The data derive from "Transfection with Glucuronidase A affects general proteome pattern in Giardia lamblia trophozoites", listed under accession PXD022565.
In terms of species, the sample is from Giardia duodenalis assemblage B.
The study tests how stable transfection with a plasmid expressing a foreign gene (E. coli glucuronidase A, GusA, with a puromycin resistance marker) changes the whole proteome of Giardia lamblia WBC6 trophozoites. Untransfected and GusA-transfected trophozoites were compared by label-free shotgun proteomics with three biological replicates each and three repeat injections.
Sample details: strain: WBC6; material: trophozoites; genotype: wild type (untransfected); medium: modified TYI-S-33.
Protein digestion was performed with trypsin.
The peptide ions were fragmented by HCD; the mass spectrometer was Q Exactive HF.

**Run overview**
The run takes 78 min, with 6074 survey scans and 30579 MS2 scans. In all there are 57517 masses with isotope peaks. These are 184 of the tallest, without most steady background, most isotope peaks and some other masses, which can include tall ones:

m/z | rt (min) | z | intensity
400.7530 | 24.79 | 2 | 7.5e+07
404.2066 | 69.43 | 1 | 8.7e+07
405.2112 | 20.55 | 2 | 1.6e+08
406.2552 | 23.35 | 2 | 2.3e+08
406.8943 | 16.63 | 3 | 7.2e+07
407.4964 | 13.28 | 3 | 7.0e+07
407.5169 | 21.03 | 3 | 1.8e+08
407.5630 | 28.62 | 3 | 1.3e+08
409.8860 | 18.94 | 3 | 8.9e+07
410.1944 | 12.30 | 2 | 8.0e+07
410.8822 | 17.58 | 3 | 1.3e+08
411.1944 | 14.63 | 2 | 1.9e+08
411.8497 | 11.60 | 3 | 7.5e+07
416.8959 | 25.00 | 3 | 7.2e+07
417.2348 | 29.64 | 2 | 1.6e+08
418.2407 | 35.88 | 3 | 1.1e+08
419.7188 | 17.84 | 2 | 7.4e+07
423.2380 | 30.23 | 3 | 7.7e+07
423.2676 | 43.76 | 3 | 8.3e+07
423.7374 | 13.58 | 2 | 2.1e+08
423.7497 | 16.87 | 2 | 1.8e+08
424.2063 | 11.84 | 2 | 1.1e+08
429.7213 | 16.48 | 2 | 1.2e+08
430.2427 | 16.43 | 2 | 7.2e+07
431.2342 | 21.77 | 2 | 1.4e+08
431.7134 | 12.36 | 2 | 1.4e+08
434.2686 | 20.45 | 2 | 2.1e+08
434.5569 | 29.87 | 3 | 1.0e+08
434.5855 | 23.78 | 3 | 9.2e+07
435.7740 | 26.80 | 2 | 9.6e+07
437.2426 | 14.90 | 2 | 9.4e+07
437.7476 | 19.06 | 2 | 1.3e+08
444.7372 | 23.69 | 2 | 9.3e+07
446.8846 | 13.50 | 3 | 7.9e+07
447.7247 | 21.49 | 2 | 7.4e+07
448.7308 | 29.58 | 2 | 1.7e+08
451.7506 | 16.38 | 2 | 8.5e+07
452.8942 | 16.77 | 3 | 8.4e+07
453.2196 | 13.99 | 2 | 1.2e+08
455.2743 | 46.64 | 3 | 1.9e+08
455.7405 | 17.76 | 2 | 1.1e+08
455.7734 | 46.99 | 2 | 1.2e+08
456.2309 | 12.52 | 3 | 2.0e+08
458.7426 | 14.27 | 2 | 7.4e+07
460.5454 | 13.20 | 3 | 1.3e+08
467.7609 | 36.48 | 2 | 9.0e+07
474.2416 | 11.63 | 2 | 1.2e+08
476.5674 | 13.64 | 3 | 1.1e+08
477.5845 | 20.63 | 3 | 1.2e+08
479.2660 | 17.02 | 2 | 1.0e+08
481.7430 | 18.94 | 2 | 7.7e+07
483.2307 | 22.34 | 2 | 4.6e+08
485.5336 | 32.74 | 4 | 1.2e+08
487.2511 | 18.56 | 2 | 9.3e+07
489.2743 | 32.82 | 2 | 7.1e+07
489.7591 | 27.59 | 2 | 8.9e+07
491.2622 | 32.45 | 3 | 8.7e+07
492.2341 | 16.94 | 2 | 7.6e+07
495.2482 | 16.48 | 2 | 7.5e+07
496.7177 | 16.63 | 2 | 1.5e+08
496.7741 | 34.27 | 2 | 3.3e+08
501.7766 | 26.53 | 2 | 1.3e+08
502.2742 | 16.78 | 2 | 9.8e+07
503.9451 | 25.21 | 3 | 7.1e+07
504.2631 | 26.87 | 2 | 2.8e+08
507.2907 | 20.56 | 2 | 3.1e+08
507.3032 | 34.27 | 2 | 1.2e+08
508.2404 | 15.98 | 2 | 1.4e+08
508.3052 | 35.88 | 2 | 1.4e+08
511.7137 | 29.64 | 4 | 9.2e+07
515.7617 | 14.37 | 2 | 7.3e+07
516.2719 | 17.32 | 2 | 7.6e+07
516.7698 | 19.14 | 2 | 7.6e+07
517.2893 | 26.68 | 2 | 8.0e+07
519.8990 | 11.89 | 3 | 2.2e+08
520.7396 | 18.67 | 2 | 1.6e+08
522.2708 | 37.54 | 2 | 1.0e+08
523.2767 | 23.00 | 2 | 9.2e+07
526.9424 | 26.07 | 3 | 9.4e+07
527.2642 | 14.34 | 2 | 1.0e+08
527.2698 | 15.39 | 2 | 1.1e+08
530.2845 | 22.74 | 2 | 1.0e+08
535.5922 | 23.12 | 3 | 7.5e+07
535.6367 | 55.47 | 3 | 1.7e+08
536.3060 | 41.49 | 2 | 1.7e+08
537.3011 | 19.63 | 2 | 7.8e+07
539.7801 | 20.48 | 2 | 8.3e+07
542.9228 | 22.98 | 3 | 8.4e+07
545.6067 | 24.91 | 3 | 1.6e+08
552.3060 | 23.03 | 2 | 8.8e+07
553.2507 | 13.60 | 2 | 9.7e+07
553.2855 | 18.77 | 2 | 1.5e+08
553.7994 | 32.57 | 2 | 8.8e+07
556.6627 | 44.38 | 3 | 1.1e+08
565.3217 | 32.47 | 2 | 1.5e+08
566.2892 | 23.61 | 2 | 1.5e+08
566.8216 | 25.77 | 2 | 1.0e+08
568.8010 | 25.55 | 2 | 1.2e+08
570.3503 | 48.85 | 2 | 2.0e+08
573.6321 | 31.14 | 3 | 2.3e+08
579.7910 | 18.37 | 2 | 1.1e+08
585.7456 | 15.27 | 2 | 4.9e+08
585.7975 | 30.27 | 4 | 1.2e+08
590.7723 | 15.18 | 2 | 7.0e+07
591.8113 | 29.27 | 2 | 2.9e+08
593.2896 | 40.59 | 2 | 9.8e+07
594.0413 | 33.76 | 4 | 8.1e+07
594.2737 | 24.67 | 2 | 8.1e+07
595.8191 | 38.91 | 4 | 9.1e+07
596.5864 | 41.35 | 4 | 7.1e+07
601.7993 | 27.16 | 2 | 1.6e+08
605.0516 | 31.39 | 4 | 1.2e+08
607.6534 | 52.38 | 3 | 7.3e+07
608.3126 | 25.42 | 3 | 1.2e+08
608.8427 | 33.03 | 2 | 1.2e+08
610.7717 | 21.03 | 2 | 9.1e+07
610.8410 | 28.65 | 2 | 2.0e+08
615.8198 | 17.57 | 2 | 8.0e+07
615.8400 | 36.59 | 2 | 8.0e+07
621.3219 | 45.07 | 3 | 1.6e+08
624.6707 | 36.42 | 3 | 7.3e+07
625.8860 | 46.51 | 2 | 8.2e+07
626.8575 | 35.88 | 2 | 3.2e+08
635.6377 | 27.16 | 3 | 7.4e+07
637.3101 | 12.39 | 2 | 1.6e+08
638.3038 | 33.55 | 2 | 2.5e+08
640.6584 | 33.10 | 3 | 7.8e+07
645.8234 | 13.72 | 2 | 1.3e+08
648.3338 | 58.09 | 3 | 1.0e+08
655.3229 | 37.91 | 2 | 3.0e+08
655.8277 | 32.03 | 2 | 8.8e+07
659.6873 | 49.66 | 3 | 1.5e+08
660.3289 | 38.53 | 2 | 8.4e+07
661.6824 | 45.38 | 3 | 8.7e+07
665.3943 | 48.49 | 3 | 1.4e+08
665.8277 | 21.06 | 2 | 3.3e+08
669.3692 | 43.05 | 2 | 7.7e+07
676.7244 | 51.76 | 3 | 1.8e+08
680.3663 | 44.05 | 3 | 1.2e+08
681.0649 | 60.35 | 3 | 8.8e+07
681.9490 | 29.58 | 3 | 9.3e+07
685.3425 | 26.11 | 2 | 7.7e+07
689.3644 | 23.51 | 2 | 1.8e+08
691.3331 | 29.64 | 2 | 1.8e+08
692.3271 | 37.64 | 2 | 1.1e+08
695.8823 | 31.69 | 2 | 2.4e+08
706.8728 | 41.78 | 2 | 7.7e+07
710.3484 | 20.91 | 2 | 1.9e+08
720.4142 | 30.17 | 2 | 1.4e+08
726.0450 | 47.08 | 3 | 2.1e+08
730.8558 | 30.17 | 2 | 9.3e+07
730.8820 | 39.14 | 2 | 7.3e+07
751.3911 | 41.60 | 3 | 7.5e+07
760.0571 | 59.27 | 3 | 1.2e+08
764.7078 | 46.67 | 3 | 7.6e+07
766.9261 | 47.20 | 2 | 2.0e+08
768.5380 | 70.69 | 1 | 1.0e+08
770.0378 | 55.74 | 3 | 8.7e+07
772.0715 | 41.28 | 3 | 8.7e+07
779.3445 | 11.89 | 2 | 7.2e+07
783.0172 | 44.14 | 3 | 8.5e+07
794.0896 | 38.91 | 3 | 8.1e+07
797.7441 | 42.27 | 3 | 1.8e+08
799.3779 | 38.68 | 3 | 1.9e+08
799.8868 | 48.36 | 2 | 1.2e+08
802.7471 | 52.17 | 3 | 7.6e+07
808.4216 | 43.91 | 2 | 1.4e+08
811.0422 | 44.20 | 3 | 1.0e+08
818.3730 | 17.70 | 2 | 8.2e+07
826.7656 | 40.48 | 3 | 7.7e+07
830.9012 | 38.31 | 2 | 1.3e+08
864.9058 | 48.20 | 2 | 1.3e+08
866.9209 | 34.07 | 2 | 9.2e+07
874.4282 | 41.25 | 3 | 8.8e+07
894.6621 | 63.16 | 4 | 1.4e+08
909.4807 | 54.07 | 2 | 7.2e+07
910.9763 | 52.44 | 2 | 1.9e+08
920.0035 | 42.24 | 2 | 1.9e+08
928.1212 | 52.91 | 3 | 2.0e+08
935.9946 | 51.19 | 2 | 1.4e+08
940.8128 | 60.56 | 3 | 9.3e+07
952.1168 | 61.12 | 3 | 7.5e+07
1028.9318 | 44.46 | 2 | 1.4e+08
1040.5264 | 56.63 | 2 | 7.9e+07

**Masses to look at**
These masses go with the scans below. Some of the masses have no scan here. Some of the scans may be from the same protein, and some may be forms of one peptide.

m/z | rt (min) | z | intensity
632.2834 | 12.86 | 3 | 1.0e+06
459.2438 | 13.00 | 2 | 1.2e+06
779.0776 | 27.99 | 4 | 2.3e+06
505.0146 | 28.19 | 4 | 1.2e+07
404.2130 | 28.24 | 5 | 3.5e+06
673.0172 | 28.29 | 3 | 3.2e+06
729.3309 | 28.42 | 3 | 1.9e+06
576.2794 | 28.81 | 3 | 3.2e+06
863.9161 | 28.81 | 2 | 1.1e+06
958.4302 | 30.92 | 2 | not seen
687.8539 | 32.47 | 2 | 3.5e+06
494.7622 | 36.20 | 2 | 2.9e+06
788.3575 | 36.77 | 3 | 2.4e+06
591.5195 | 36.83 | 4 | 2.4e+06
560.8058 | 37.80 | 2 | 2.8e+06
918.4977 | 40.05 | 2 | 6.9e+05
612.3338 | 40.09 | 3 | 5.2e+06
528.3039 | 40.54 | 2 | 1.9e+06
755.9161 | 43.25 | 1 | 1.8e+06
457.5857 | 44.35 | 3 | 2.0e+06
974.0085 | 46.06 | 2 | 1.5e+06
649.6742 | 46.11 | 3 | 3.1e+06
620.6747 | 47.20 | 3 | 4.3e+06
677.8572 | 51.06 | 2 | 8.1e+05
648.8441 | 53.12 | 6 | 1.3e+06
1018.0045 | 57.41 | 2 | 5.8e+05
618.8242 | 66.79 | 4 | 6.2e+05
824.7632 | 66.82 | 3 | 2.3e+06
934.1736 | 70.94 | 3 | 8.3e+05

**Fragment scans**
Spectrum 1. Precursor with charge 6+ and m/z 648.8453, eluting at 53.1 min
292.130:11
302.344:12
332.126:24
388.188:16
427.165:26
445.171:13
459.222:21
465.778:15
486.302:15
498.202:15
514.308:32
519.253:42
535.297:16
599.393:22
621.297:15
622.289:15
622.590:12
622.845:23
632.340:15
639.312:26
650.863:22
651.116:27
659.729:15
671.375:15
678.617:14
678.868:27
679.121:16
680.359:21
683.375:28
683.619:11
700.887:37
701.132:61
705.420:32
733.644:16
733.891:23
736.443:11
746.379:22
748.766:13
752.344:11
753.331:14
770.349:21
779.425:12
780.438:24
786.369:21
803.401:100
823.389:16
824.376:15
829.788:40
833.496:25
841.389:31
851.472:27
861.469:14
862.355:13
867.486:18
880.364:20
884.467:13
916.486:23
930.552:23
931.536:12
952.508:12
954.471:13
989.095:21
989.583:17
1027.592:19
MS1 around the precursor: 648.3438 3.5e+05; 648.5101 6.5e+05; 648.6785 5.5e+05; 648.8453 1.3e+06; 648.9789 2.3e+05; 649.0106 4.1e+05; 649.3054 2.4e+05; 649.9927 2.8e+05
Marked peaks: y4 = 486.302, y5 = 599.393, y6 = 736.443, y7 = 833.496, y8 = 930.552, y8^2+ = 465.778, y9 = 1027.592, y9^2+ = 514.308, y18^2+ = 989.095, y18^3+ = 659.729, y19^3+ = 705.420, y22^3+ = 829.788, y23^3+ = 867.486, b2 = 292.130, b5 = 639.312, b6 = 770.349, b7 = 841.389, b8 = 954.471, b3-NH3 = 388.188, b4-NH3 = 459.222, b5-H2O = 621.297, b5-NH3 = 622.289, b6-H2O = 752.344, b6-NH3 = 753.331, b7-H2O = 823.389, b7-NH3 = 824.376, int(MAE) = 332.126
Possible identities:
1. QYLAYMALMAEIDEEHGVVARPLEKPPPHLTLPR picked at isotope +3, probability 90%

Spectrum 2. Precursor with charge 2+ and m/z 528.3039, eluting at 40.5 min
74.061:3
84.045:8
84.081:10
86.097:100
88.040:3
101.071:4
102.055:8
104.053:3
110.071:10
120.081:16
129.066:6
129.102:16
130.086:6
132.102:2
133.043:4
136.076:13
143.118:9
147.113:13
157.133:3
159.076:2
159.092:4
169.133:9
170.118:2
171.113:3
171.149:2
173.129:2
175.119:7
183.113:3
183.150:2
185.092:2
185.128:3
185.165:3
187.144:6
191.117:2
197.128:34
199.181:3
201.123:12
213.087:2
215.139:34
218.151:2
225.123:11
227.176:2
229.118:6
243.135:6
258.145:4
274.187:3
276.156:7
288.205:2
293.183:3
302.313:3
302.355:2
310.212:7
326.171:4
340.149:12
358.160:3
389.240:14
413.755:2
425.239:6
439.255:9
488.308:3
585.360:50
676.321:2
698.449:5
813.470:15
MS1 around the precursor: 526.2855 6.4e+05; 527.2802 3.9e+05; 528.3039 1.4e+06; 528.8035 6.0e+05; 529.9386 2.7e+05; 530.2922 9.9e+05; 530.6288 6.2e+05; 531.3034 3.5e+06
Marked peaks: y1 = 147.113, y2 = 276.156, y3 = 389.240, y4 = 488.308, y5 = 585.360, y5^2+ = 293.183, y6 = 698.449, y7 = 813.470, b2 = 243.135, b3 = 358.160, y1-H2O = 129.102, y1-NH3 = 130.086, y2-H2O = 258.145, b2-H2O = 225.123, b3-H2O = 340.149, a1 = 102.055, a2 = 215.139, int(PV-CO) = 169.133, int(PV) = 197.128, int(ID-CO) = 201.123, int(ID) = 229.118, int(LPV) = 310.212, int(DLP) = 326.171, int(DLPV) = 425.239, int(IDLP) = 439.255, immonium E-H2O = 84.045, immonium K-NH3 = 84.081, immonium L/I = 86.097, immonium D = 88.040
Possible identities:
1. EIDLPVLEK, probability 98%
From: cAMP-dependent protein kinase regulatory chain (QR46_3068, A0A132NTH2)

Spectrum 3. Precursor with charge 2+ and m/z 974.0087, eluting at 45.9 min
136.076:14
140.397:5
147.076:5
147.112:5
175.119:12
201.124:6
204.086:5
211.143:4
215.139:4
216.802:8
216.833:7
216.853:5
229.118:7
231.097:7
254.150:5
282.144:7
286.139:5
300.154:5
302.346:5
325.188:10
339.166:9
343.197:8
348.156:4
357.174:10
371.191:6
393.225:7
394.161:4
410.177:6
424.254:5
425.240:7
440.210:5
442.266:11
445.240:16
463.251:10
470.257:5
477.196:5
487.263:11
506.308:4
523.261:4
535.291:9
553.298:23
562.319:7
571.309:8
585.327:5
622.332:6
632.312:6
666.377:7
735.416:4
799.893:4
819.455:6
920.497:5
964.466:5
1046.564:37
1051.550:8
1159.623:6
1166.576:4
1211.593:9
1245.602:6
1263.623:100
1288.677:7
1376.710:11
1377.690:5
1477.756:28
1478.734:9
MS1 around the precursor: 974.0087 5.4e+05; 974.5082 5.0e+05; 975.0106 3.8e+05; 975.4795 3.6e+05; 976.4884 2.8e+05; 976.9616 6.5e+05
Marked peaks: y1 = 147.112, y5 = 463.251, y6 = 562.319, y9 = 819.455, y10 = 920.497, y11 = 1051.550, y12 = 1166.576, y13 = 1263.623, y13^2+ = 632.312, y14 = 1376.710, y15 = 1477.756, b2 = 229.118, b3 = 300.154, b4 = 357.174, b5 = 470.257, b6 = 571.309, y5-H2O = 445.240, y13-H2O = 1245.602, b3-H2O = 282.144, b4-H2O = 339.166, b6-H2O = 553.298, b7-H2O = 666.377, a2 = 201.124, a5 = 442.266, int(LP) = 211.143, int(IT) = 215.139, int(AGIT) = 343.197
Possible identities:
1. EVAGITLPDMTGTVVSAGTK, probability 99%

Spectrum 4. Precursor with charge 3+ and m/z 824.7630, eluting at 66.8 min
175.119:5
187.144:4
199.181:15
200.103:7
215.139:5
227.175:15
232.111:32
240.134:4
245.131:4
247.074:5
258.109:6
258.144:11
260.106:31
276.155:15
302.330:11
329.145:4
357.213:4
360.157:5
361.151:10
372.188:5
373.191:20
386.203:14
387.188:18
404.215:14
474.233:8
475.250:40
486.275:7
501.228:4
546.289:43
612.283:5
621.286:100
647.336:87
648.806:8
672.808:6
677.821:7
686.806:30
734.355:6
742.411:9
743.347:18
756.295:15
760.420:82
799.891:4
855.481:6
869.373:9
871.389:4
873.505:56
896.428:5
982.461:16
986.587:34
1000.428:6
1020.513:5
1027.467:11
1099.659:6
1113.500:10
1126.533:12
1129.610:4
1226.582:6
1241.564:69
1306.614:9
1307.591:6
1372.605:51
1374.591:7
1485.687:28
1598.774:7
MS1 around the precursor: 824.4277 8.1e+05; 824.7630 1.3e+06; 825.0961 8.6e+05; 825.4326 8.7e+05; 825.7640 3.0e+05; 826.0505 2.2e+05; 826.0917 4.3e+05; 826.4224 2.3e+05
Marked peaks: y2 = 276.155, y3 = 404.215, y4 = 475.250, y5 = 546.289, y6 = 647.336, y7 = 760.420, y8 = 873.505, y9 = 986.587, b2 = 260.106, b3 = 373.191, b4 = 486.275, b8 = 896.428, b9 = 1027.467, b10 = 1126.533, b11 = 1241.564, b11^2+ = 621.286, b12 = 1372.605, b12^2+ = 686.806, b13 = 1485.687, b13^2+ = 743.347, b14 = 1598.774, b14^2+ = 799.891, y2-H2O = 258.144, y3-H2O = 386.203, y3-NH3 = 387.188, y7-H2O = 742.411, b11-H2O^2+ = 612.283, a2 = 232.111, int(IT-CO) = 187.144, int(LI-CO) = 199.181, int(AQ) = 200.103, int(IT) = 215.139, int(LI) = 227.175, int(ML) = 245.131, int(DM) = 247.074, int(QE) = 258.109, int(AQE) = 329.145, int(LTAA) = 357.213, int(DML) = 360.157, int(TAAQ) = 372.188
Possible identities:
1. C(+57.02)VLITGHDMVDMLLLLTAAQEK picked at isotope +1, probability 99%
From: Putative hybrid cluster protein (QR46_2867, A0A132NSS8)

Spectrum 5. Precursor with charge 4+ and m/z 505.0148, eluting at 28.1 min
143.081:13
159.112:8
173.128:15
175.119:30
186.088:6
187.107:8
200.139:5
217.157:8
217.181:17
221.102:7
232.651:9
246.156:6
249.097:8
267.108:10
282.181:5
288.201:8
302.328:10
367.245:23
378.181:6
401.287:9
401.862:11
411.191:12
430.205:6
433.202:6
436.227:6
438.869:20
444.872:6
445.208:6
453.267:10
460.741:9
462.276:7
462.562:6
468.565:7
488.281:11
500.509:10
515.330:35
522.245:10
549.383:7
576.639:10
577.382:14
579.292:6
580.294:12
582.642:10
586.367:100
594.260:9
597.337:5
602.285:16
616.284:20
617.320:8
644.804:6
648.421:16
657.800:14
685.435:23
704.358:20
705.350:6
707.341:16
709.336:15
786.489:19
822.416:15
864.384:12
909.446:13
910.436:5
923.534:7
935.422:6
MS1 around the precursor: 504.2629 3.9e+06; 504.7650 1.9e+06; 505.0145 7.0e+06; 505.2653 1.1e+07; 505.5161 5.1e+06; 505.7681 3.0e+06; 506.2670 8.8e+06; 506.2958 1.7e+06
Marked peaks: y1 = 175.119, y2 = 288.201, y3 = 401.287, y4 = 515.330, y5 = 586.367, y6 = 685.435, y7 = 786.489, y8 = 923.534, y8^2+ = 462.276, y15^3+ = 582.642, b2 = 143.081, b6 = 594.260, b7 = 707.341, b11^2+ = 616.284, b11^3+ = 411.191, b12^3+ = 444.872, y8-H2O^2+ = 453.267, b12-H2O^2+ = 657.800, precursor-H2O^4+ = 500.509, int(AN) = 186.088, int(EH-H2O) = 249.097, int(EH) = 267.108, int(HANL) = 436.227, b12^3+ 13C = 445.208
Possible identities:
1. AAEHANLHSYHTVANLIR, probability 99%

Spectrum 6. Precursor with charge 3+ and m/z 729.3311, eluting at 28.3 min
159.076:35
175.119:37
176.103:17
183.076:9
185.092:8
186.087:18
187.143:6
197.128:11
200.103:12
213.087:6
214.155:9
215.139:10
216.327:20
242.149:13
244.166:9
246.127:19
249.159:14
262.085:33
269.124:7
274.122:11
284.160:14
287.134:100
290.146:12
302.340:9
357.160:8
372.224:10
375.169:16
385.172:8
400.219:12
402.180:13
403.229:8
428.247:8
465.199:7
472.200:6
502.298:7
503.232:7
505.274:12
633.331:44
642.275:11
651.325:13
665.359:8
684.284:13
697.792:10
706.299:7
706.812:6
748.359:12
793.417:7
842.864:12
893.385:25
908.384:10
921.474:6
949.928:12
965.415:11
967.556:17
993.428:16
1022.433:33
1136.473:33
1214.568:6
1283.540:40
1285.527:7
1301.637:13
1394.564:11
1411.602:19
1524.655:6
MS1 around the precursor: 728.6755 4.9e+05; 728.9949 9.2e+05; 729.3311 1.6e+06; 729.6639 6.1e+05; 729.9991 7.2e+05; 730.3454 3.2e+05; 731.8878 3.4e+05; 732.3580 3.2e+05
Marked peaks: y1 = 175.119, y2 = 290.146, y4 = 505.274, y6 = 633.331, y7 = 748.359, y8 = 908.384, y9 = 965.415, y10 = 1022.433, y11 = 1136.473, y12 = 1283.540, y12^2+ = 642.275, y13 = 1411.602, y13^2+ = 706.299, y15^2+ = 842.864, y16^2+ = 893.385, y17^2+ = 949.928, b2 = 159.076, b3 = 287.134, b4 = 400.219, y13-NH3 = 1394.564, y13-NH3^2+ = 697.792, b3-H2O = 269.124, a4 = 372.224, int(GQ) = 186.087, int(IT-CO) = 187.143, int(IT-H2O) = 197.128, int(QI-CO) = 214.155, int(IT) = 215.139, int(QI) = 242.149, int(C(+57.02)I-CO) = 246.127, int(TC(+57.02)) = 262.085, int(C(+57.02)I) = 274.122, int(ITC(+57.02)-H2O) = 357.160, int(ITC(+57.02)) = 375.169, int(C(+57.02)IQ) = 402.180, int(QITC(+57.02)) = 503.232
Possible identities:
1. TGQITC(+57.02)IQFNGGC(+57.02)DGASKDR picked at isotope +1, probability 99%
From: Putative hybrid cluster protein (QR46_2867, A0A132NSS8)

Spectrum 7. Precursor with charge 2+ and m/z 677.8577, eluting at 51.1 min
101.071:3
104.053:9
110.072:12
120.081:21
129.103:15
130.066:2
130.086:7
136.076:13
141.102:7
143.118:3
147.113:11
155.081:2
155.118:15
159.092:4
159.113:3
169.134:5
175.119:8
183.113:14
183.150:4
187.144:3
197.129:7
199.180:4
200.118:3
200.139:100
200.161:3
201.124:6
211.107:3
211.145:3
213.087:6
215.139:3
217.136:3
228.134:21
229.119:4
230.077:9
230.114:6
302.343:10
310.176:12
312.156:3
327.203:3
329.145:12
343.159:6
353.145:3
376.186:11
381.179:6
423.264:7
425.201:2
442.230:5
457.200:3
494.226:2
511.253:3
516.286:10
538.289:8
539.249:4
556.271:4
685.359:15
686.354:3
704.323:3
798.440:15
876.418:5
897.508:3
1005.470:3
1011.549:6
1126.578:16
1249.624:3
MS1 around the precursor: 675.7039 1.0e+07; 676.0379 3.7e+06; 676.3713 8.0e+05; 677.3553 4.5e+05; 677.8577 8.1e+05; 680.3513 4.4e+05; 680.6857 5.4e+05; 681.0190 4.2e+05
Marked peaks: y1 = 147.113, y2 = 310.176, y3 = 423.264, y4 = 538.289, y5 = 685.359, y6 = 798.440, y7 = 897.508, y8 = 1011.549, y9 = 1126.578, b2 = 228.134, b3 = 343.159, b4 = 457.200, b5 = 556.271, y1-H2O = 129.103, y1-NH3 = 130.086, b2-NH3 = 211.107, b5-NH3 = 539.249, a2 = 200.139, int(ID-CO) = 201.124, int(ID) = 229.119, int(DN) = 230.077, int(NVI) = 327.203, int(DNV) = 329.145, int(IFD) = 376.186, int(IDNV) = 442.230, immonium F = 120.081, immonium Y = 136.076
Possible identities:
1. NIDNVIFDLYK picked at isotope +1, probability 99%
From: cAMP-dependent protein kinase regulatory chain (QR46_3068, A0A132NTH2)

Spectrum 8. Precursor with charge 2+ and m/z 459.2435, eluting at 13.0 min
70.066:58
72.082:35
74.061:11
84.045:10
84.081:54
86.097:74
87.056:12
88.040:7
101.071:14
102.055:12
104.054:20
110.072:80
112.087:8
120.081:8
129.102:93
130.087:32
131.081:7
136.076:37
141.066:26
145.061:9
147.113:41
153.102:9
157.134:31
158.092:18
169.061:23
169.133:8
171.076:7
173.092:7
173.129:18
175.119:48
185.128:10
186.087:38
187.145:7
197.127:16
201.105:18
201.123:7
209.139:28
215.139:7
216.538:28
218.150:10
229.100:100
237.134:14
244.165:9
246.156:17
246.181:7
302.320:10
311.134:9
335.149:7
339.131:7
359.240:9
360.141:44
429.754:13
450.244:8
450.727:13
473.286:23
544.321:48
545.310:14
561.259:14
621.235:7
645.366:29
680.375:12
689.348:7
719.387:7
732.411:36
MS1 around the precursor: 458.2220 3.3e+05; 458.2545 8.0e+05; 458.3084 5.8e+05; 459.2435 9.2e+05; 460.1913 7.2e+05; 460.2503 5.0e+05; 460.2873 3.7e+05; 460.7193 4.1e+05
Marked peaks: y1 = 175.119, y2 = 246.156, y3 = 359.240, y4 = 473.286, y5 = 544.321, y6 = 645.366, b2 = 186.087, b2-NH3 = 169.061, a2 = 158.092, precursor-H2O^2+ = 450.244, precursor-NH3^2+ = 450.727, immonium T = 74.061, immonium L/I = 86.097, immonium N = 87.056, immonium R-NH3 = 112.087
Possible identities:
1. ANSTANIAR, probability 99%

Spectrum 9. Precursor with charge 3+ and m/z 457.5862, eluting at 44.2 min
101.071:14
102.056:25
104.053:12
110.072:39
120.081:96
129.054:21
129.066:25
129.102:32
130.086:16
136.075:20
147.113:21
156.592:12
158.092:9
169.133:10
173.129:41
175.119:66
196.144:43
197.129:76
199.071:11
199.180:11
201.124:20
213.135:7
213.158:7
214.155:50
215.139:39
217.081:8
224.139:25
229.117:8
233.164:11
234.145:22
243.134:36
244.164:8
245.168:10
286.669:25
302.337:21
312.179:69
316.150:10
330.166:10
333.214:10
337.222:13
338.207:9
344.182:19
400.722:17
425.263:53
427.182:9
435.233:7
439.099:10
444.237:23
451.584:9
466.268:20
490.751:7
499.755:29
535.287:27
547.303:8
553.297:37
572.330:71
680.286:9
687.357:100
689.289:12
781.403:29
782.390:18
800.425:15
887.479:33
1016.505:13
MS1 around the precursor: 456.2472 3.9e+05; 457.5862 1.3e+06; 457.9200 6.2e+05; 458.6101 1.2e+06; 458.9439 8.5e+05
Marked peaks: y1 = 175.119, y2 = 312.179, y2^2+ = 156.592, y3 = 425.263, y3^2+ = 213.135, y4 = 572.330, y4^2+ = 286.669, y5 = 687.357, y5^2+ = 344.182, y6^2+ = 400.722, y7 = 887.479, y7^2+ = 444.237, y8 = 1016.505, y1-NH3 = 158.092, y7-H2O^2+ = 435.233, y8-H2O^2+ = 499.755, b2-H2O = 224.139, b3-H2O = 337.222, b3-NH3 = 338.207, b4-H2O = 466.268, b5-H2O = 553.297, b7-H2O = 781.403, b7-NH3 = 782.390, a1 = 101.071, a2 = 214.155, precursor-H2O^3+ = 451.584, int(SL-CO) = 173.129, int(ES-H2O) = 199.071, int(SL) = 201.124, int(LE-CO) = 215.139, int(ES) = 217.081, int(LD) = 229.117, int(LE) = 243.134, int(SLD) = 316.150, int(LES) = 330.166, immonium E = 102.056, immonium H = 110.072, immonium F = 120.081
Possible identities:
1. QILESLDFLHR, probability 99%

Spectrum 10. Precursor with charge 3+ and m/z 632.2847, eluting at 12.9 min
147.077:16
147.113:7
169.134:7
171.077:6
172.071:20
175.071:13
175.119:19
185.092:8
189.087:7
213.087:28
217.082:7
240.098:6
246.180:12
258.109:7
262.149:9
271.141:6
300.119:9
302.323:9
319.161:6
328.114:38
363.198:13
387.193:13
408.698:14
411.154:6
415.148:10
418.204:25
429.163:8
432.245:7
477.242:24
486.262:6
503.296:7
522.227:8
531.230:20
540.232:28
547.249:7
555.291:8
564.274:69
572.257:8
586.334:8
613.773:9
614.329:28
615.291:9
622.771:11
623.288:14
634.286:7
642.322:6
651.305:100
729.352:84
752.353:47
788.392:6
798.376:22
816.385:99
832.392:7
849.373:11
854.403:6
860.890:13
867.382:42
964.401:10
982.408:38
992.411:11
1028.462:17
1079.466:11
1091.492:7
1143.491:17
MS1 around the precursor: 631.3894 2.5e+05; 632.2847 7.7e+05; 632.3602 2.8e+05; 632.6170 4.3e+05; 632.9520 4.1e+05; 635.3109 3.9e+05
Marked peaks: y1 = 175.119, y2 = 262.149, y3 = 363.198, y4 = 477.242, y5 = 564.274, y6 = 651.305, y7 = 752.353, y8 = 867.382, y9 = 982.408, y10 = 1079.466, y10^2+ = 540.232, y16^2+ = 860.890, b2 = 175.071, b4 = 418.204, b6 = 614.329, b7 = 729.352, b8 = 816.385, b8^2+ = 408.698, b10 = 1028.462, b11 = 1143.491, b12^2+ = 622.771, y5-NH3 = 547.249, y8-H2O = 849.373, y9-H2O = 964.401, y10-H2O^2+ = 531.230, b8-H2O = 798.376, b12-H2O^2+ = 613.773, a2 = 147.077, a6 = 586.334, a8 = 788.392, int(TS-H2O) = 171.077, int(SP) = 185.092, int(TS) = 189.087, int(PD) = 213.087, int(DT) = 217.082, int(DSP) = 300.119, int(PDD) = 328.114, int(DSPD) = 415.148, int(PDDT) = 429.163
Possible identities:
1. SSSRPVDSPDDTSSNTSR, probability 99%

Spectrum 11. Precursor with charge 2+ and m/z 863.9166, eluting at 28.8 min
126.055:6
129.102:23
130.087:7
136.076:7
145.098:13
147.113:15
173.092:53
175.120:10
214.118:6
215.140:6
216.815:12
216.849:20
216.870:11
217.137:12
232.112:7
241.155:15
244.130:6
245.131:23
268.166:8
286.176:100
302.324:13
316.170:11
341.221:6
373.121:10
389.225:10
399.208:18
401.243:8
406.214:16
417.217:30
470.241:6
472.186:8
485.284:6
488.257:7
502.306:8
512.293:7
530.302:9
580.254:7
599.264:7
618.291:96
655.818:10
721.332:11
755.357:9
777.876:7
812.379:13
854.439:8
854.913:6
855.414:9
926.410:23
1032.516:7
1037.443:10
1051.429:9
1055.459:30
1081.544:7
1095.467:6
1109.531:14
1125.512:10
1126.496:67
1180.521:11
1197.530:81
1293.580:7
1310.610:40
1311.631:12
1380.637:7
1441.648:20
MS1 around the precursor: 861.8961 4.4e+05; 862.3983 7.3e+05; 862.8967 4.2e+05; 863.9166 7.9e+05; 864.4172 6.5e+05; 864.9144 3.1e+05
Marked peaks: y1 = 147.113, y3 = 406.214, y5 = 618.291, y6 = 755.357, y7 = 812.379, y8 = 926.410, y9 = 1055.459, y10 = 1126.496, y11 = 1197.530, y11^2+ = 599.264, y12 = 1310.610, y12^2+ = 655.818, y13 = 1441.648, y13^2+ = 721.332, y14^2+ = 777.876, b2 = 173.092, b3 = 286.176, b4 = 417.217, b5 = 530.302, b11 = 1109.531, y1-H2O = 129.102, y1-NH3 = 130.087, y9-H2O = 1037.443, y11-NH3 = 1180.521, y12-NH3 = 1293.580, b3-H2O = 268.166, b4-H2O = 399.208, b5-H2O = 512.293, a2 = 145.098, a4 = 389.225, a5 = 502.306, a11 = 1081.544, precursor-H2O^2+ = 854.913, precursor-NH3^2+ = 855.414, int(LM-CO) = 217.137, int(LM) = 245.131, int(ALM) = 316.170, int(PDC(+57.02)V) = 472.186
Possible identities:
1. TALMLAAENGHPDC(+57.02)VK, probability 99%

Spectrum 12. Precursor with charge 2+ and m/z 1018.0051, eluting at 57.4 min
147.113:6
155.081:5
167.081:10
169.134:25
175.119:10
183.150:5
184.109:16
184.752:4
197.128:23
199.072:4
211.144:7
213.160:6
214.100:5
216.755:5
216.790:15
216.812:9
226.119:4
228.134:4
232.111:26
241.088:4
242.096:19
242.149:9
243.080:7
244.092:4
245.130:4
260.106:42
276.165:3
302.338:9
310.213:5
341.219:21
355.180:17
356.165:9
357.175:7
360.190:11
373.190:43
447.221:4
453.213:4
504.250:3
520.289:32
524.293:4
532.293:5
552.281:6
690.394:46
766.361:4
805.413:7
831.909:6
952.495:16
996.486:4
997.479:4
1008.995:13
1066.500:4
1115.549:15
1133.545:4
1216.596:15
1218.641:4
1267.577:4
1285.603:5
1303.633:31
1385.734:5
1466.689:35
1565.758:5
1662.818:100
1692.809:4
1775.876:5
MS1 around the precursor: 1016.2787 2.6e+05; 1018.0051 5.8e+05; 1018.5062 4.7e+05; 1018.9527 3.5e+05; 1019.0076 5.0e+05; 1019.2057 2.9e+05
Marked peaks: y1 = 175.119, y2 = 276.165, y4 = 520.289, y6 = 690.394, y7 = 805.413, y8 = 952.495, y9 = 1115.549, y10 = 1216.596, y11 = 1303.633, y12 = 1466.689, y13 = 1565.758, y14 = 1662.818, y14^2+ = 831.909, y15 = 1775.876, b2 = 260.106, b3 = 373.190, y11-H2O = 1285.603, b2-H2O = 242.096, b2-NH3 = 243.080, b3-H2O = 355.180, b3-NH3 = 356.165, b4-NH3 = 453.213, b5-NH3 = 552.281, b9-NH3 = 1066.500, a2 = 232.111, precursor-H2O^2+ = 1008.995, int(PV-CO) = 169.134, int(LP-CO) = 183.150, int(PV) = 197.128, int(LP) = 211.144, int(ML) = 245.130, int(LPV) = 310.213, int(PVY) = 360.190, int(PVYS) = 447.221
Possible identities:
1. QMLPVYSTYFDGLPFTR, probability 99%

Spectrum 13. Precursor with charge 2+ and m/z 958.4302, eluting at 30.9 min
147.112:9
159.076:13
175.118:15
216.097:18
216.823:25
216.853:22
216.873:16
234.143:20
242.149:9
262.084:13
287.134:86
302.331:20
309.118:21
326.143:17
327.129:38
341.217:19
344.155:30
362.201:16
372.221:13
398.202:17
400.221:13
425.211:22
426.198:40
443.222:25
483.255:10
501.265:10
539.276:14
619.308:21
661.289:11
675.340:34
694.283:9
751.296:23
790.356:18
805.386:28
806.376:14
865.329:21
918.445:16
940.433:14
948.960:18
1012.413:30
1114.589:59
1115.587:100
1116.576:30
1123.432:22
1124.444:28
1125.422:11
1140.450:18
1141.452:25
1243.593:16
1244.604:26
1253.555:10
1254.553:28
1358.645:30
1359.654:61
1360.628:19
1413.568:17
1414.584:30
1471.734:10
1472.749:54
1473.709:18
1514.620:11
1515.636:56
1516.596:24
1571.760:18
Marked peaks: y1 = 147.112, y2 = 234.143, y4 = 362.201, y7 = 694.283, y8 = 751.296, y10 = 1012.413, y12 = 1253.555, y13 = 1413.568, y14 = 1514.620, b2 = 159.076, b3 = 287.134, b4 = 400.221, b5 = 501.265, b6 = 661.289, y11-NH3 = 1123.432, b5-H2O = 483.255, a4 = 372.221, y11-NH3 13C = 1124.444, y12 13C = 1254.553, y14 13C = 1515.636
Possible identities:
1. TGQITC(+57.02)IQFNGGC(+57.02)DGASK picked at isotope +2, probability 95%
From: Putative hybrid cluster protein (QR46_2867, A0A132NSS8)

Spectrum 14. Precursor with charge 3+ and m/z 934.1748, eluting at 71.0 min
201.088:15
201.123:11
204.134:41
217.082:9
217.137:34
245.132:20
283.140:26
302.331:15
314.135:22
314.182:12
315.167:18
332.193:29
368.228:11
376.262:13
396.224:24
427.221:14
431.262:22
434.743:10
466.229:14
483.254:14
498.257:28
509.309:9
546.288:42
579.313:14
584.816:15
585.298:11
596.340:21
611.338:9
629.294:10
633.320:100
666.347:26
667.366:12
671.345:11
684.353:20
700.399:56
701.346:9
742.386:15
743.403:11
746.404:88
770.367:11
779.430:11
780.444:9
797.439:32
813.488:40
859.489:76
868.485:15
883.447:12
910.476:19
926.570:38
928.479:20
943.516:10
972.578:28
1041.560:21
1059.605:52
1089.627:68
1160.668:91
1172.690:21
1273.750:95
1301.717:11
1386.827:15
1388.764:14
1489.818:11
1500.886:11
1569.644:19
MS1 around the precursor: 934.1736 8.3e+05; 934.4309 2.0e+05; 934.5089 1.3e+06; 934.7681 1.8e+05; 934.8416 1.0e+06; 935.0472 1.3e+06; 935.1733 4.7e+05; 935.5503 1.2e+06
Marked peaks: y2 = 204.134, y3 = 332.193, y4 = 431.262, y5 = 546.288, y6 = 633.320, y7 = 746.404, y8 = 859.489, y9 = 972.578, y10 = 1059.605, y11 = 1172.690, y13 = 1388.764, y14 = 1489.818, b2 = 245.132, b6 = 671.345, b7 = 742.386, b9 = 928.479, b10 = 1041.560, y3-H2O = 314.182, y3-NH3 = 315.167, b9-H2O = 910.476, a2 = 217.137, int(TD) = 217.082, int(PTD) = 314.135, int(PTDL) = 427.221, int(PTDLA) = 498.257
Possible identities:
1. LMPTDLASVIAAQTSELSLILSDVQGK, probability 99%
Likely interfering peptide: ISPANILAYLLPVLTDR (2+), giving b2 = 201.123, b5 = 483.254, b6 = 596.340, y6 = 700.399, y7 = 813.488, y8 = 926.570, y9 = 1089.627, y10 = 1160.668, y11 = 1273.750, y12 = 1386.827, y13 = 1500.886

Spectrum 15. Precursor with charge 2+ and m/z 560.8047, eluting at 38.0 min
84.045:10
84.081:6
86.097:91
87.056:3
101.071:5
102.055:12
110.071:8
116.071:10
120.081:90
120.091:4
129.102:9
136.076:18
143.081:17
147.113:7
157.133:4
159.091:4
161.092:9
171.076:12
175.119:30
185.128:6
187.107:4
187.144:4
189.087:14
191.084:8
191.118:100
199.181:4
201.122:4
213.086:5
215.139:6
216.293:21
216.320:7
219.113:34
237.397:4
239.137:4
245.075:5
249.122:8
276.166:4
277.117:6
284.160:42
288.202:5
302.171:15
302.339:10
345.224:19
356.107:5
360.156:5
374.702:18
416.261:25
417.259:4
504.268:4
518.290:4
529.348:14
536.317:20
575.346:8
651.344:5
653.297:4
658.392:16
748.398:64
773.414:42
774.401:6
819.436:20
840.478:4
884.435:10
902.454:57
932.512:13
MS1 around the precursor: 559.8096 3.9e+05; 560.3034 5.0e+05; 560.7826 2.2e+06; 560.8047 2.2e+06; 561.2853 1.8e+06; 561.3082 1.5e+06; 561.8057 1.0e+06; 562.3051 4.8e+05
Marked peaks: y1 = 175.119, y2 = 276.166, y4 = 536.317, y5 = 651.344, y6 = 748.398, y6^2+ = 374.702, y7 = 819.436, y8 = 932.512, b2 = 189.087, b3 = 302.171, b2-H2O = 171.076, b3-H2O = 284.160, a2 = 161.092, int(LA-CO) = 157.133, int(LA) = 185.128, int(TL-CO) = 187.144, int(PD) = 213.086, int(TL) = 215.139, int(PDF) = 360.156, immonium L/I = 86.097, immonium F = 120.081
Possible identities:
1. STLAPDFLTR, probability 99%
From: Putative hybrid cluster protein (QR46_2867, A0A132NSS8)
Likely interfering peptide: AFEDELAGLR (2+), giving b2 = 219.113, y2 = 288.202, y3 = 345.224, y4 = 416.261, y5 = 529.348, y7 = 773.414, y8 = 902.454

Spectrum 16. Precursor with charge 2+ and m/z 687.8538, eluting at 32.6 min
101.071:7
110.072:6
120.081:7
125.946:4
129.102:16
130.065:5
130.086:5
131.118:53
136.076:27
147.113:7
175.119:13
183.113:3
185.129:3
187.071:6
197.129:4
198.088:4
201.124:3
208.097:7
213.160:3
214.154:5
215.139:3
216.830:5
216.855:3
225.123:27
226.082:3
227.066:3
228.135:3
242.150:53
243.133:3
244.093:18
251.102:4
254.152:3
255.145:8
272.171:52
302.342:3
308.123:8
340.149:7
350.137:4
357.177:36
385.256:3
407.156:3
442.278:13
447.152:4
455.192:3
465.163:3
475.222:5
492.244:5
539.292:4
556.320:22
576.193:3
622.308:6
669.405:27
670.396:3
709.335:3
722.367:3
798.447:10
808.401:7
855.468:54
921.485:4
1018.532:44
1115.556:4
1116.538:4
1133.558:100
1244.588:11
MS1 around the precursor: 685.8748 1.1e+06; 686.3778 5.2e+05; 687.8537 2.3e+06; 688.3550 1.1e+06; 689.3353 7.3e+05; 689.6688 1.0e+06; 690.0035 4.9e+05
Marked peaks: y1 = 175.119, y2 = 272.171, y3 = 385.256, y4 = 442.278, y5 = 556.320, y6 = 669.405, y7 = 798.447, y8 = 855.468, y9 = 1018.532, y10 = 1133.558, b2 = 242.150, b3 = 357.177, y2-NH3 = 255.145, y5-NH3 = 539.292, y10-H2O = 1115.556, y10-NH3 = 1116.538, y11-NH3 = 1244.588, y11-H2O^2+ = 622.308, b2-NH3 = 225.123, b3-NH3 = 340.149, a2 = 214.154, int(GE) = 187.071, int(EI-CO) = 215.139, int(IN) = 228.135, int(EI) = 243.133, int(QD) = 244.093, int(YGE) = 350.137, int(QDY) = 407.156, int(DYGE) = 465.163, immonium Q = 101.071, immonium Y = 136.076
Possible identities:
1. LQDYGEINGIPR, probability 99%
From: Putative hybrid cluster protein (QR46_2867, A0A132NSS8)

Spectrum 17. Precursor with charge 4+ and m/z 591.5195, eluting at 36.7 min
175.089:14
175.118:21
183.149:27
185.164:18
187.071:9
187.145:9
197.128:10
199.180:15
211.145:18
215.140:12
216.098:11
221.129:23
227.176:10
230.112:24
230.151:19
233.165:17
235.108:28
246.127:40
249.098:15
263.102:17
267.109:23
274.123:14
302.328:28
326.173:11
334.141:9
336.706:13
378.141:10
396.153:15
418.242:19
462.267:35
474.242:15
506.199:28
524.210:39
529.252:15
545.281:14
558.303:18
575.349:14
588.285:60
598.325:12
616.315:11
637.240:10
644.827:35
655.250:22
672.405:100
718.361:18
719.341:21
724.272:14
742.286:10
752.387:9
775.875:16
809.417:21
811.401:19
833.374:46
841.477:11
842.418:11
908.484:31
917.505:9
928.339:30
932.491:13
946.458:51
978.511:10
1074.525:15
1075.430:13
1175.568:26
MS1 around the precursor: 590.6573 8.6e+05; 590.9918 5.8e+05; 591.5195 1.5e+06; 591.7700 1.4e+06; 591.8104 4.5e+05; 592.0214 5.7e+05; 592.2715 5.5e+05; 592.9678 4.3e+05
Marked peaks: y3 = 418.242, y6 = 719.341, y7 = 833.374, y8 = 946.458, y9 = 1074.525, y10 = 1175.568, y10^2+ = 588.285, y11^2+ = 644.827, y12^2+ = 718.361, y13^2+ = 775.875, y14^2+ = 811.401, b2 = 267.109, b3 = 396.153, b4 = 524.210, b5 = 655.250, b6 = 742.286, b8 = 928.339, b9 = 1075.430, y9-NH3^2+ = 529.252, b2-H2O = 249.098, b3-H2O = 378.141, b4-H2O = 506.199, b5-H2O = 637.240, b6-H2O = 724.272, int(AD) = 187.071, int(LT-CO) = 187.145, int(LT-H2O) = 197.128, int(LT) = 215.140, int(TQ) = 230.112, int(DF-CO) = 235.108, int(DF) = 263.102, int(ADF) = 334.141
Possible identities:
1. EHEQMSADFLTQLNEGDRDK, probability 99%

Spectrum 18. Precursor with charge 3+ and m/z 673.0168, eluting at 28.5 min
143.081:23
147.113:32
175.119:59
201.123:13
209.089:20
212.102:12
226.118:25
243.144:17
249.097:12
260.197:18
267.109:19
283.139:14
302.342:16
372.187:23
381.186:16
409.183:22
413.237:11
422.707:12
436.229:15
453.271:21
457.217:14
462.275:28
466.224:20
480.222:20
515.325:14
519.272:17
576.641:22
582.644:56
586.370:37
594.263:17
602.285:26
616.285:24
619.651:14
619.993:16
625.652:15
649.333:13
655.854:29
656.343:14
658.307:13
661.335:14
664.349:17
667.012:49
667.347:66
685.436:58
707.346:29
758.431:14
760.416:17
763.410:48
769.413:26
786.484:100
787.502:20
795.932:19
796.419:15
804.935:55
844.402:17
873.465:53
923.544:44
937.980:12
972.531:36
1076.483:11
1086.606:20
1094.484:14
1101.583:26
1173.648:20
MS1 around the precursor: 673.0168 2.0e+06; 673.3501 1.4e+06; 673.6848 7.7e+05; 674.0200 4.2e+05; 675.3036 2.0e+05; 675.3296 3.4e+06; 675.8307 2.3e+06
Same neutral mass as scan 5, at another charge and at about the same time. Recurring here: that scan's y1, y4, y5, y6, y7, y8, y8^2+ and y15^3+.
Marked peaks: y1 = 175.119, y4 = 515.325, y5 = 586.370, y6 = 685.436, y7 = 786.484, y8 = 923.544, y8^2+ = 462.275, y9 = 1086.606, y10 = 1173.648, y11^2+ = 655.854, y13^2+ = 769.413, y14^2+ = 804.935, y15^2+ = 873.465, y15^3+ = 582.644, y16^2+ = 937.980, b2 = 143.081, b4 = 409.183, b5 = 480.222, b6 = 594.263, b7 = 707.346, b8 = 844.402, b8^2+ = 422.707, b9^2+ = 466.224, b11^2+ = 616.285, y8-H2O^2+ = 453.271, y13-H2O^2+ = 760.416, y14-H2O^2+ = 795.932, y14-NH3^2+ = 796.419, b9-H2O^2+ = 457.217, b10-H2O = 1076.483, a4 = 381.186, precursor-H2O^3+ = 667.012, precursor-NH3^3+ = 667.347, int(TV) = 201.123, int(EH-H2O) = 249.097, int(EH) = 267.109, int(HANL) = 436.229
Possible identities:
1. AAEHANLHSYHTVANLIR, probability 99%

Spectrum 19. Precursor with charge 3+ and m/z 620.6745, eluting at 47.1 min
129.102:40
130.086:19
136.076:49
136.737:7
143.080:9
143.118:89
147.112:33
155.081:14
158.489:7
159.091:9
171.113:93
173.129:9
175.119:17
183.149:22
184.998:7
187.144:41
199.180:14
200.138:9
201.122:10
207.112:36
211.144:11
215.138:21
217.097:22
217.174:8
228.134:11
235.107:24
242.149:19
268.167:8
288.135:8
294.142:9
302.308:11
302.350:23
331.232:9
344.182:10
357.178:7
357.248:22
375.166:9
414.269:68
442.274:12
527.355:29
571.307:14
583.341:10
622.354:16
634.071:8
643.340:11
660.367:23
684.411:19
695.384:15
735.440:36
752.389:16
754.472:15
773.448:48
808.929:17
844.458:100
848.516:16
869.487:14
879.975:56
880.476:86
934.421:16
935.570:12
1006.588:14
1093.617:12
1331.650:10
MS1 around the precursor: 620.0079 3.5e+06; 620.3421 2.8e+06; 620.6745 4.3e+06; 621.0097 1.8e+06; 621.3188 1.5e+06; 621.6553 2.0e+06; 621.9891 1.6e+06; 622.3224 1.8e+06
Marked peaks: y1 = 147.112, y3 = 357.248, y4 = 414.269, y5 = 527.355, y7 = 754.472, y13^2+ = 752.389, y14^2+ = 808.929, y15^2+ = 844.458, y16^2+ = 879.975, b2 = 171.113, b3 = 242.149, b12 = 1331.650, y1-H2O = 129.102, y1-NH3 = 130.086, a2 = 143.118, int(AA) = 143.080, int(GP) = 155.081, int(PL-CO) = 183.149, int(NL-CO) = 200.138, int(SF-CO) = 207.112, int(PL) = 211.144, int(SF-H2O) = 217.097, int(NL) = 228.134, int(SF) = 235.107, y16^2+ 13C = 880.476
Possible identities:
1. VAALDRESFDNLLGPLK picked at isotope +2, probability 99%
From: cAMP-dependent protein kinase regulatory chain (QR46_3068, A0A132NTH2)

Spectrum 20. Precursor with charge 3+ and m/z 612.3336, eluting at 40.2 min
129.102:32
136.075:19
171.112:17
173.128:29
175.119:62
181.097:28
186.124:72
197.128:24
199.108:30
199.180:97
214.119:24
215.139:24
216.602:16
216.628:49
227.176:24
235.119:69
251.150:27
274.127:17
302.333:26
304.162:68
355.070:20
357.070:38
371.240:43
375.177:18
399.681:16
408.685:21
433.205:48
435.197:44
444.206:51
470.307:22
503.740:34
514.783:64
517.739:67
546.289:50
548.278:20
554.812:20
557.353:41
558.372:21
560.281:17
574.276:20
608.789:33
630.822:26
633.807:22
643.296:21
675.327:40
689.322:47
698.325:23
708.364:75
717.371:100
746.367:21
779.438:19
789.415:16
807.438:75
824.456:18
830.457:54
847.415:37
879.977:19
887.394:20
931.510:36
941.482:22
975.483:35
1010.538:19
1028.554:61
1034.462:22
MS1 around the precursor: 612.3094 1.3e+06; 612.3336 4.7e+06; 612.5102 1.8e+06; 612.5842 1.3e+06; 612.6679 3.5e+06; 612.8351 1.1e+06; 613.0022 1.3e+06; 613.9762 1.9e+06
Marked peaks: y1 = 175.119, y3 = 371.240, y3^2+ = 186.124, y4 = 470.307, y6 = 717.371, y7 = 830.457, y8 = 931.510, y9 = 1028.554, y9^2+ = 514.783, b2 = 251.150, b7 = 708.364, b8 = 807.438, y9-H2O = 1010.538, b12-H2O^2+ = 630.822, a8 = 779.438
Possible identities:
1. LHADTLGVPTLC(+57.02)SVPVR, probability 99%
From: Putative hybrid cluster protein (QR46_2867, A0A132NSS8)

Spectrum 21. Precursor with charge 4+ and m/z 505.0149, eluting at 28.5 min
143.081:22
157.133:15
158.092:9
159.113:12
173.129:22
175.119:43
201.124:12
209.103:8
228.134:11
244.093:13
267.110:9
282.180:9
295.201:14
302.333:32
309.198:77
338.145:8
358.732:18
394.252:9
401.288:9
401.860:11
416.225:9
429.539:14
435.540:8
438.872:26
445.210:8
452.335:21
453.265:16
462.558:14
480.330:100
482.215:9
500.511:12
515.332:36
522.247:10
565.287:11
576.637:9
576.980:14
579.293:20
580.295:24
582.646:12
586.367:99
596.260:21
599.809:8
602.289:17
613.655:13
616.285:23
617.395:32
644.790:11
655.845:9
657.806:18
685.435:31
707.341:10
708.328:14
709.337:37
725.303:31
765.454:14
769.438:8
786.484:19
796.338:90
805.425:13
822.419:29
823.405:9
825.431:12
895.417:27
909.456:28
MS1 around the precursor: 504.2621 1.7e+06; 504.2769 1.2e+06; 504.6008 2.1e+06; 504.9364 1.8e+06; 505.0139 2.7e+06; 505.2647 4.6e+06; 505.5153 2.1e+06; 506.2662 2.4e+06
Same precursor as scan 5 and at about the same time. Recurring here: scan 5's b11^2+, y1, y3, y4, y5, y6, y7 and y15^3+.
Marked peaks: y1 = 175.119, y3 = 401.288, y4 = 515.332, y5 = 586.367, y6 = 685.435, y7 = 786.484, y15^3+ = 582.646, b2 = 143.081, b7 = 707.341, b11^2+ = 616.285, y1-NH3 = 158.092, y8-H2O^2+ = 453.265, b12-H2O^2+ = 657.806, precursor-H2O^4+ = 500.511, int(AEH) = 338.145
Possible identities:
1. AAEHANLHSYHTVANLIR, probability 99%

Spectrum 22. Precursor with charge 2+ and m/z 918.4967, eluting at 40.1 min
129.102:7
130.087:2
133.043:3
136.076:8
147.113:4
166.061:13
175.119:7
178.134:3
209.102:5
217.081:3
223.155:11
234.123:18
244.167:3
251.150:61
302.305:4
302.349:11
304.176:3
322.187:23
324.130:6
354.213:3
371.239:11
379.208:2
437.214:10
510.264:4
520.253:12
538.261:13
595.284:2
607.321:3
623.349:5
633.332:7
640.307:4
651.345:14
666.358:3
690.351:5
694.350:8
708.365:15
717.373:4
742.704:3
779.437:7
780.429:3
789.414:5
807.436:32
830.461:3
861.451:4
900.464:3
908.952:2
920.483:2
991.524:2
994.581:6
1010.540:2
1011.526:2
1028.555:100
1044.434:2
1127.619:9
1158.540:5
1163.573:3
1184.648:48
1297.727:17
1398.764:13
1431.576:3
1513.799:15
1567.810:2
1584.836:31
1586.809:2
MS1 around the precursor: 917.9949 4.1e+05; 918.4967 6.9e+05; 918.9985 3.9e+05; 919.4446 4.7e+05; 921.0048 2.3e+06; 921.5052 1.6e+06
Marked peaks: y1 = 175.119, y3 = 371.239, y6 = 717.373, y7 = 830.461, y9 = 1028.555, y10 = 1127.619, y11 = 1184.648, y12 = 1297.727, y13 = 1398.764, y14 = 1513.799, y15 = 1584.836, y16^2+ = 861.451, b2 = 251.150, b3 = 322.187, b4 = 437.214, b5 = 538.261, b6 = 651.345, b7 = 708.365, b8 = 807.436, y3-NH3 = 354.213, y9-H2O = 1010.540, y9-NH3 = 1011.526, y15-NH3 = 1567.810, b3-H2O = 304.176, b5-H2O = 520.253, b6-H2O = 633.332, b7-H2O = 690.351, a2 = 223.155, a5 = 510.264, a6 = 623.349, a8 = 779.437, int(HA) = 209.102, int(DT) = 217.081, int(HAD) = 324.130, immonium C(cam) = 133.043
Possible identities:
1. LHADTLGVPTLC(+57.02)SVPVR picked at isotope +1, probability 99%
From: Putative hybrid cluster protein (QR46_2867, A0A132NSS8)

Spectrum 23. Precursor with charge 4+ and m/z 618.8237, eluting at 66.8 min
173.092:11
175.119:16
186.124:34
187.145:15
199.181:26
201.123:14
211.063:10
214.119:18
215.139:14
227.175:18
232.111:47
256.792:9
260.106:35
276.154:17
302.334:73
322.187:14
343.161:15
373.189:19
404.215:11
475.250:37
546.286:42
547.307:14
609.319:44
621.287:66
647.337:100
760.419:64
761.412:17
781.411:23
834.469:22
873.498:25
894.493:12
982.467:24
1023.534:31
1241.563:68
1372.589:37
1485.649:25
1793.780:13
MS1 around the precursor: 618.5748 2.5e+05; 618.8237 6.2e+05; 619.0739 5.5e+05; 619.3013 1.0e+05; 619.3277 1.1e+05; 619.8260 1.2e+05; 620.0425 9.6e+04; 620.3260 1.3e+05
Marked peaks: y2 = 276.154, y3 = 404.215, y4 = 475.250, y5 = 546.286, y6 = 647.337, y7 = 760.419, y8 = 873.498, b2 = 260.106, b3 = 373.189, b7 = 781.411, b11 = 1241.563, b11^2+ = 621.287, b12 = 1372.589, a2 = 232.111, int(TA) = 173.092, int(IT-CO) = 187.145, int(LI-CO) = 199.181, int(IT) = 215.139, int(LI) = 227.175
Possible identities:
1. C(+57.02)VLITGHDMVDMLLLLTAAQEK picked at isotope +1, probability 99%
From: Putative hybrid cluster protein (QR46_2867, A0A132NSS8)

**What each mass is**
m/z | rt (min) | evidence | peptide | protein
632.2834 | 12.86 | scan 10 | SSSRPVDSPDDTSSNTSR | -
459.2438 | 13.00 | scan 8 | ANSTANIAR | -
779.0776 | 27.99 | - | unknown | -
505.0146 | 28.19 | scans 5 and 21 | AAEHANLHSYHTVANLIR | -
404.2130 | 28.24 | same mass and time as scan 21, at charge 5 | AAEHANLHSYHTVANLIR | -
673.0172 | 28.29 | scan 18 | AAEHANLHSYHTVANLIR | -
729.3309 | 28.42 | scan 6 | TGQITC(+57.02)IQFNGGC(+57.02)DGASKDR picked at isotope +1 | Putative hybrid cluster protein (A0A132NSS8)
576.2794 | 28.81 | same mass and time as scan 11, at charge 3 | TALMLAAENGHPDC(+57.02)VK | -
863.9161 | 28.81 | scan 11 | TALMLAAENGHPDC(+57.02)VK | -
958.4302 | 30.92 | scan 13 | TGQITC(+57.02)IQFNGGC(+57.02)DGASK picked at isotope +2 | Putative hybrid cluster protein (A0A132NSS8)
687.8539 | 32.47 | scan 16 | LQDYGEINGIPR | Putative hybrid cluster protein (A0A132NSS8)
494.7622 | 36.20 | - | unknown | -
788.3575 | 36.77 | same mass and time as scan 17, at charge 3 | EHEQMSADFLTQLNEGDRDK | -
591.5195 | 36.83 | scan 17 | EHEQMSADFLTQLNEGDRDK | -
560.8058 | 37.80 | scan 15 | STLAPDFLTR | Putative hybrid cluster protein (A0A132NSS8)
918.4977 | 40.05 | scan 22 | LHADTLGVPTLC(+57.02)SVPVR picked at isotope +1 | Putative hybrid cluster protein (A0A132NSS8)
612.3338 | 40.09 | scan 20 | LHADTLGVPTLC(+57.02)SVPVR | Putative hybrid cluster protein (A0A132NSS8)
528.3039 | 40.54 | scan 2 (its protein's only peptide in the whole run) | EIDLPVLEK | cAMP-dependent protein kinase regulatory chain (A0A132NTH2) (rests on one peptide)
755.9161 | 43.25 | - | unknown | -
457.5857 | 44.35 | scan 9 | QILESLDFLHR | -
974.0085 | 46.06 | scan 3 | EVAGITLPDMTGTVVSAGTK | -
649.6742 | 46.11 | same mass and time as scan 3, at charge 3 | EVAGITLPDMTGTVVSAGTK | -
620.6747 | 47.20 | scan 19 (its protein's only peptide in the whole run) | VAALDRESFDNLLGPLK picked at isotope +2 | cAMP-dependent protein kinase regulatory chain (A0A132NTH2) (rests on one peptide)
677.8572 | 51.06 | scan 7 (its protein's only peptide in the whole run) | NIDNVIFDLYK picked at isotope +1 | cAMP-dependent protein kinase regulatory chain (A0A132NTH2) (rests on one peptide)
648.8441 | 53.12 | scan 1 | QYLAYMALMAEIDEEHGVVARPLEKPPPHLTLPR picked at isotope +3 | -
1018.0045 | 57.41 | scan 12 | QMLPVYSTYFDGLPFTR | -
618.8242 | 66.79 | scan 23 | C(+57.02)VLITGHDMVDMLLLLTAAQEK picked at isotope +1 | Putative hybrid cluster protein (A0A132NSS8)
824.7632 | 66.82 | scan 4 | C(+57.02)VLITGHDMVDMLLLLTAAQEK picked at isotope +1 | Putative hybrid cluster protein (A0A132NSS8)
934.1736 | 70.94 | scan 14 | LMPTDLASVIAAQTSELSLILSDVQGK | -

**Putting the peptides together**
- Scans 2, 7 and 19: 3 peptides of cAMP-dependent protein kinase regulatory chain (QR46_3068, A0A132NTH2). These scans cover residues 21-31, 183-191 and 436-452 of its 460 residues.
- Scans 4, 6, 13, 15, 16, 20, 22 and 23: 6 peptides of Putative hybrid cluster protein (QR46_2867, A0A132NSS8). These scans cover residues 131-140, 227-243, 249-270, 420-439 and 468-479 of its 568 residues.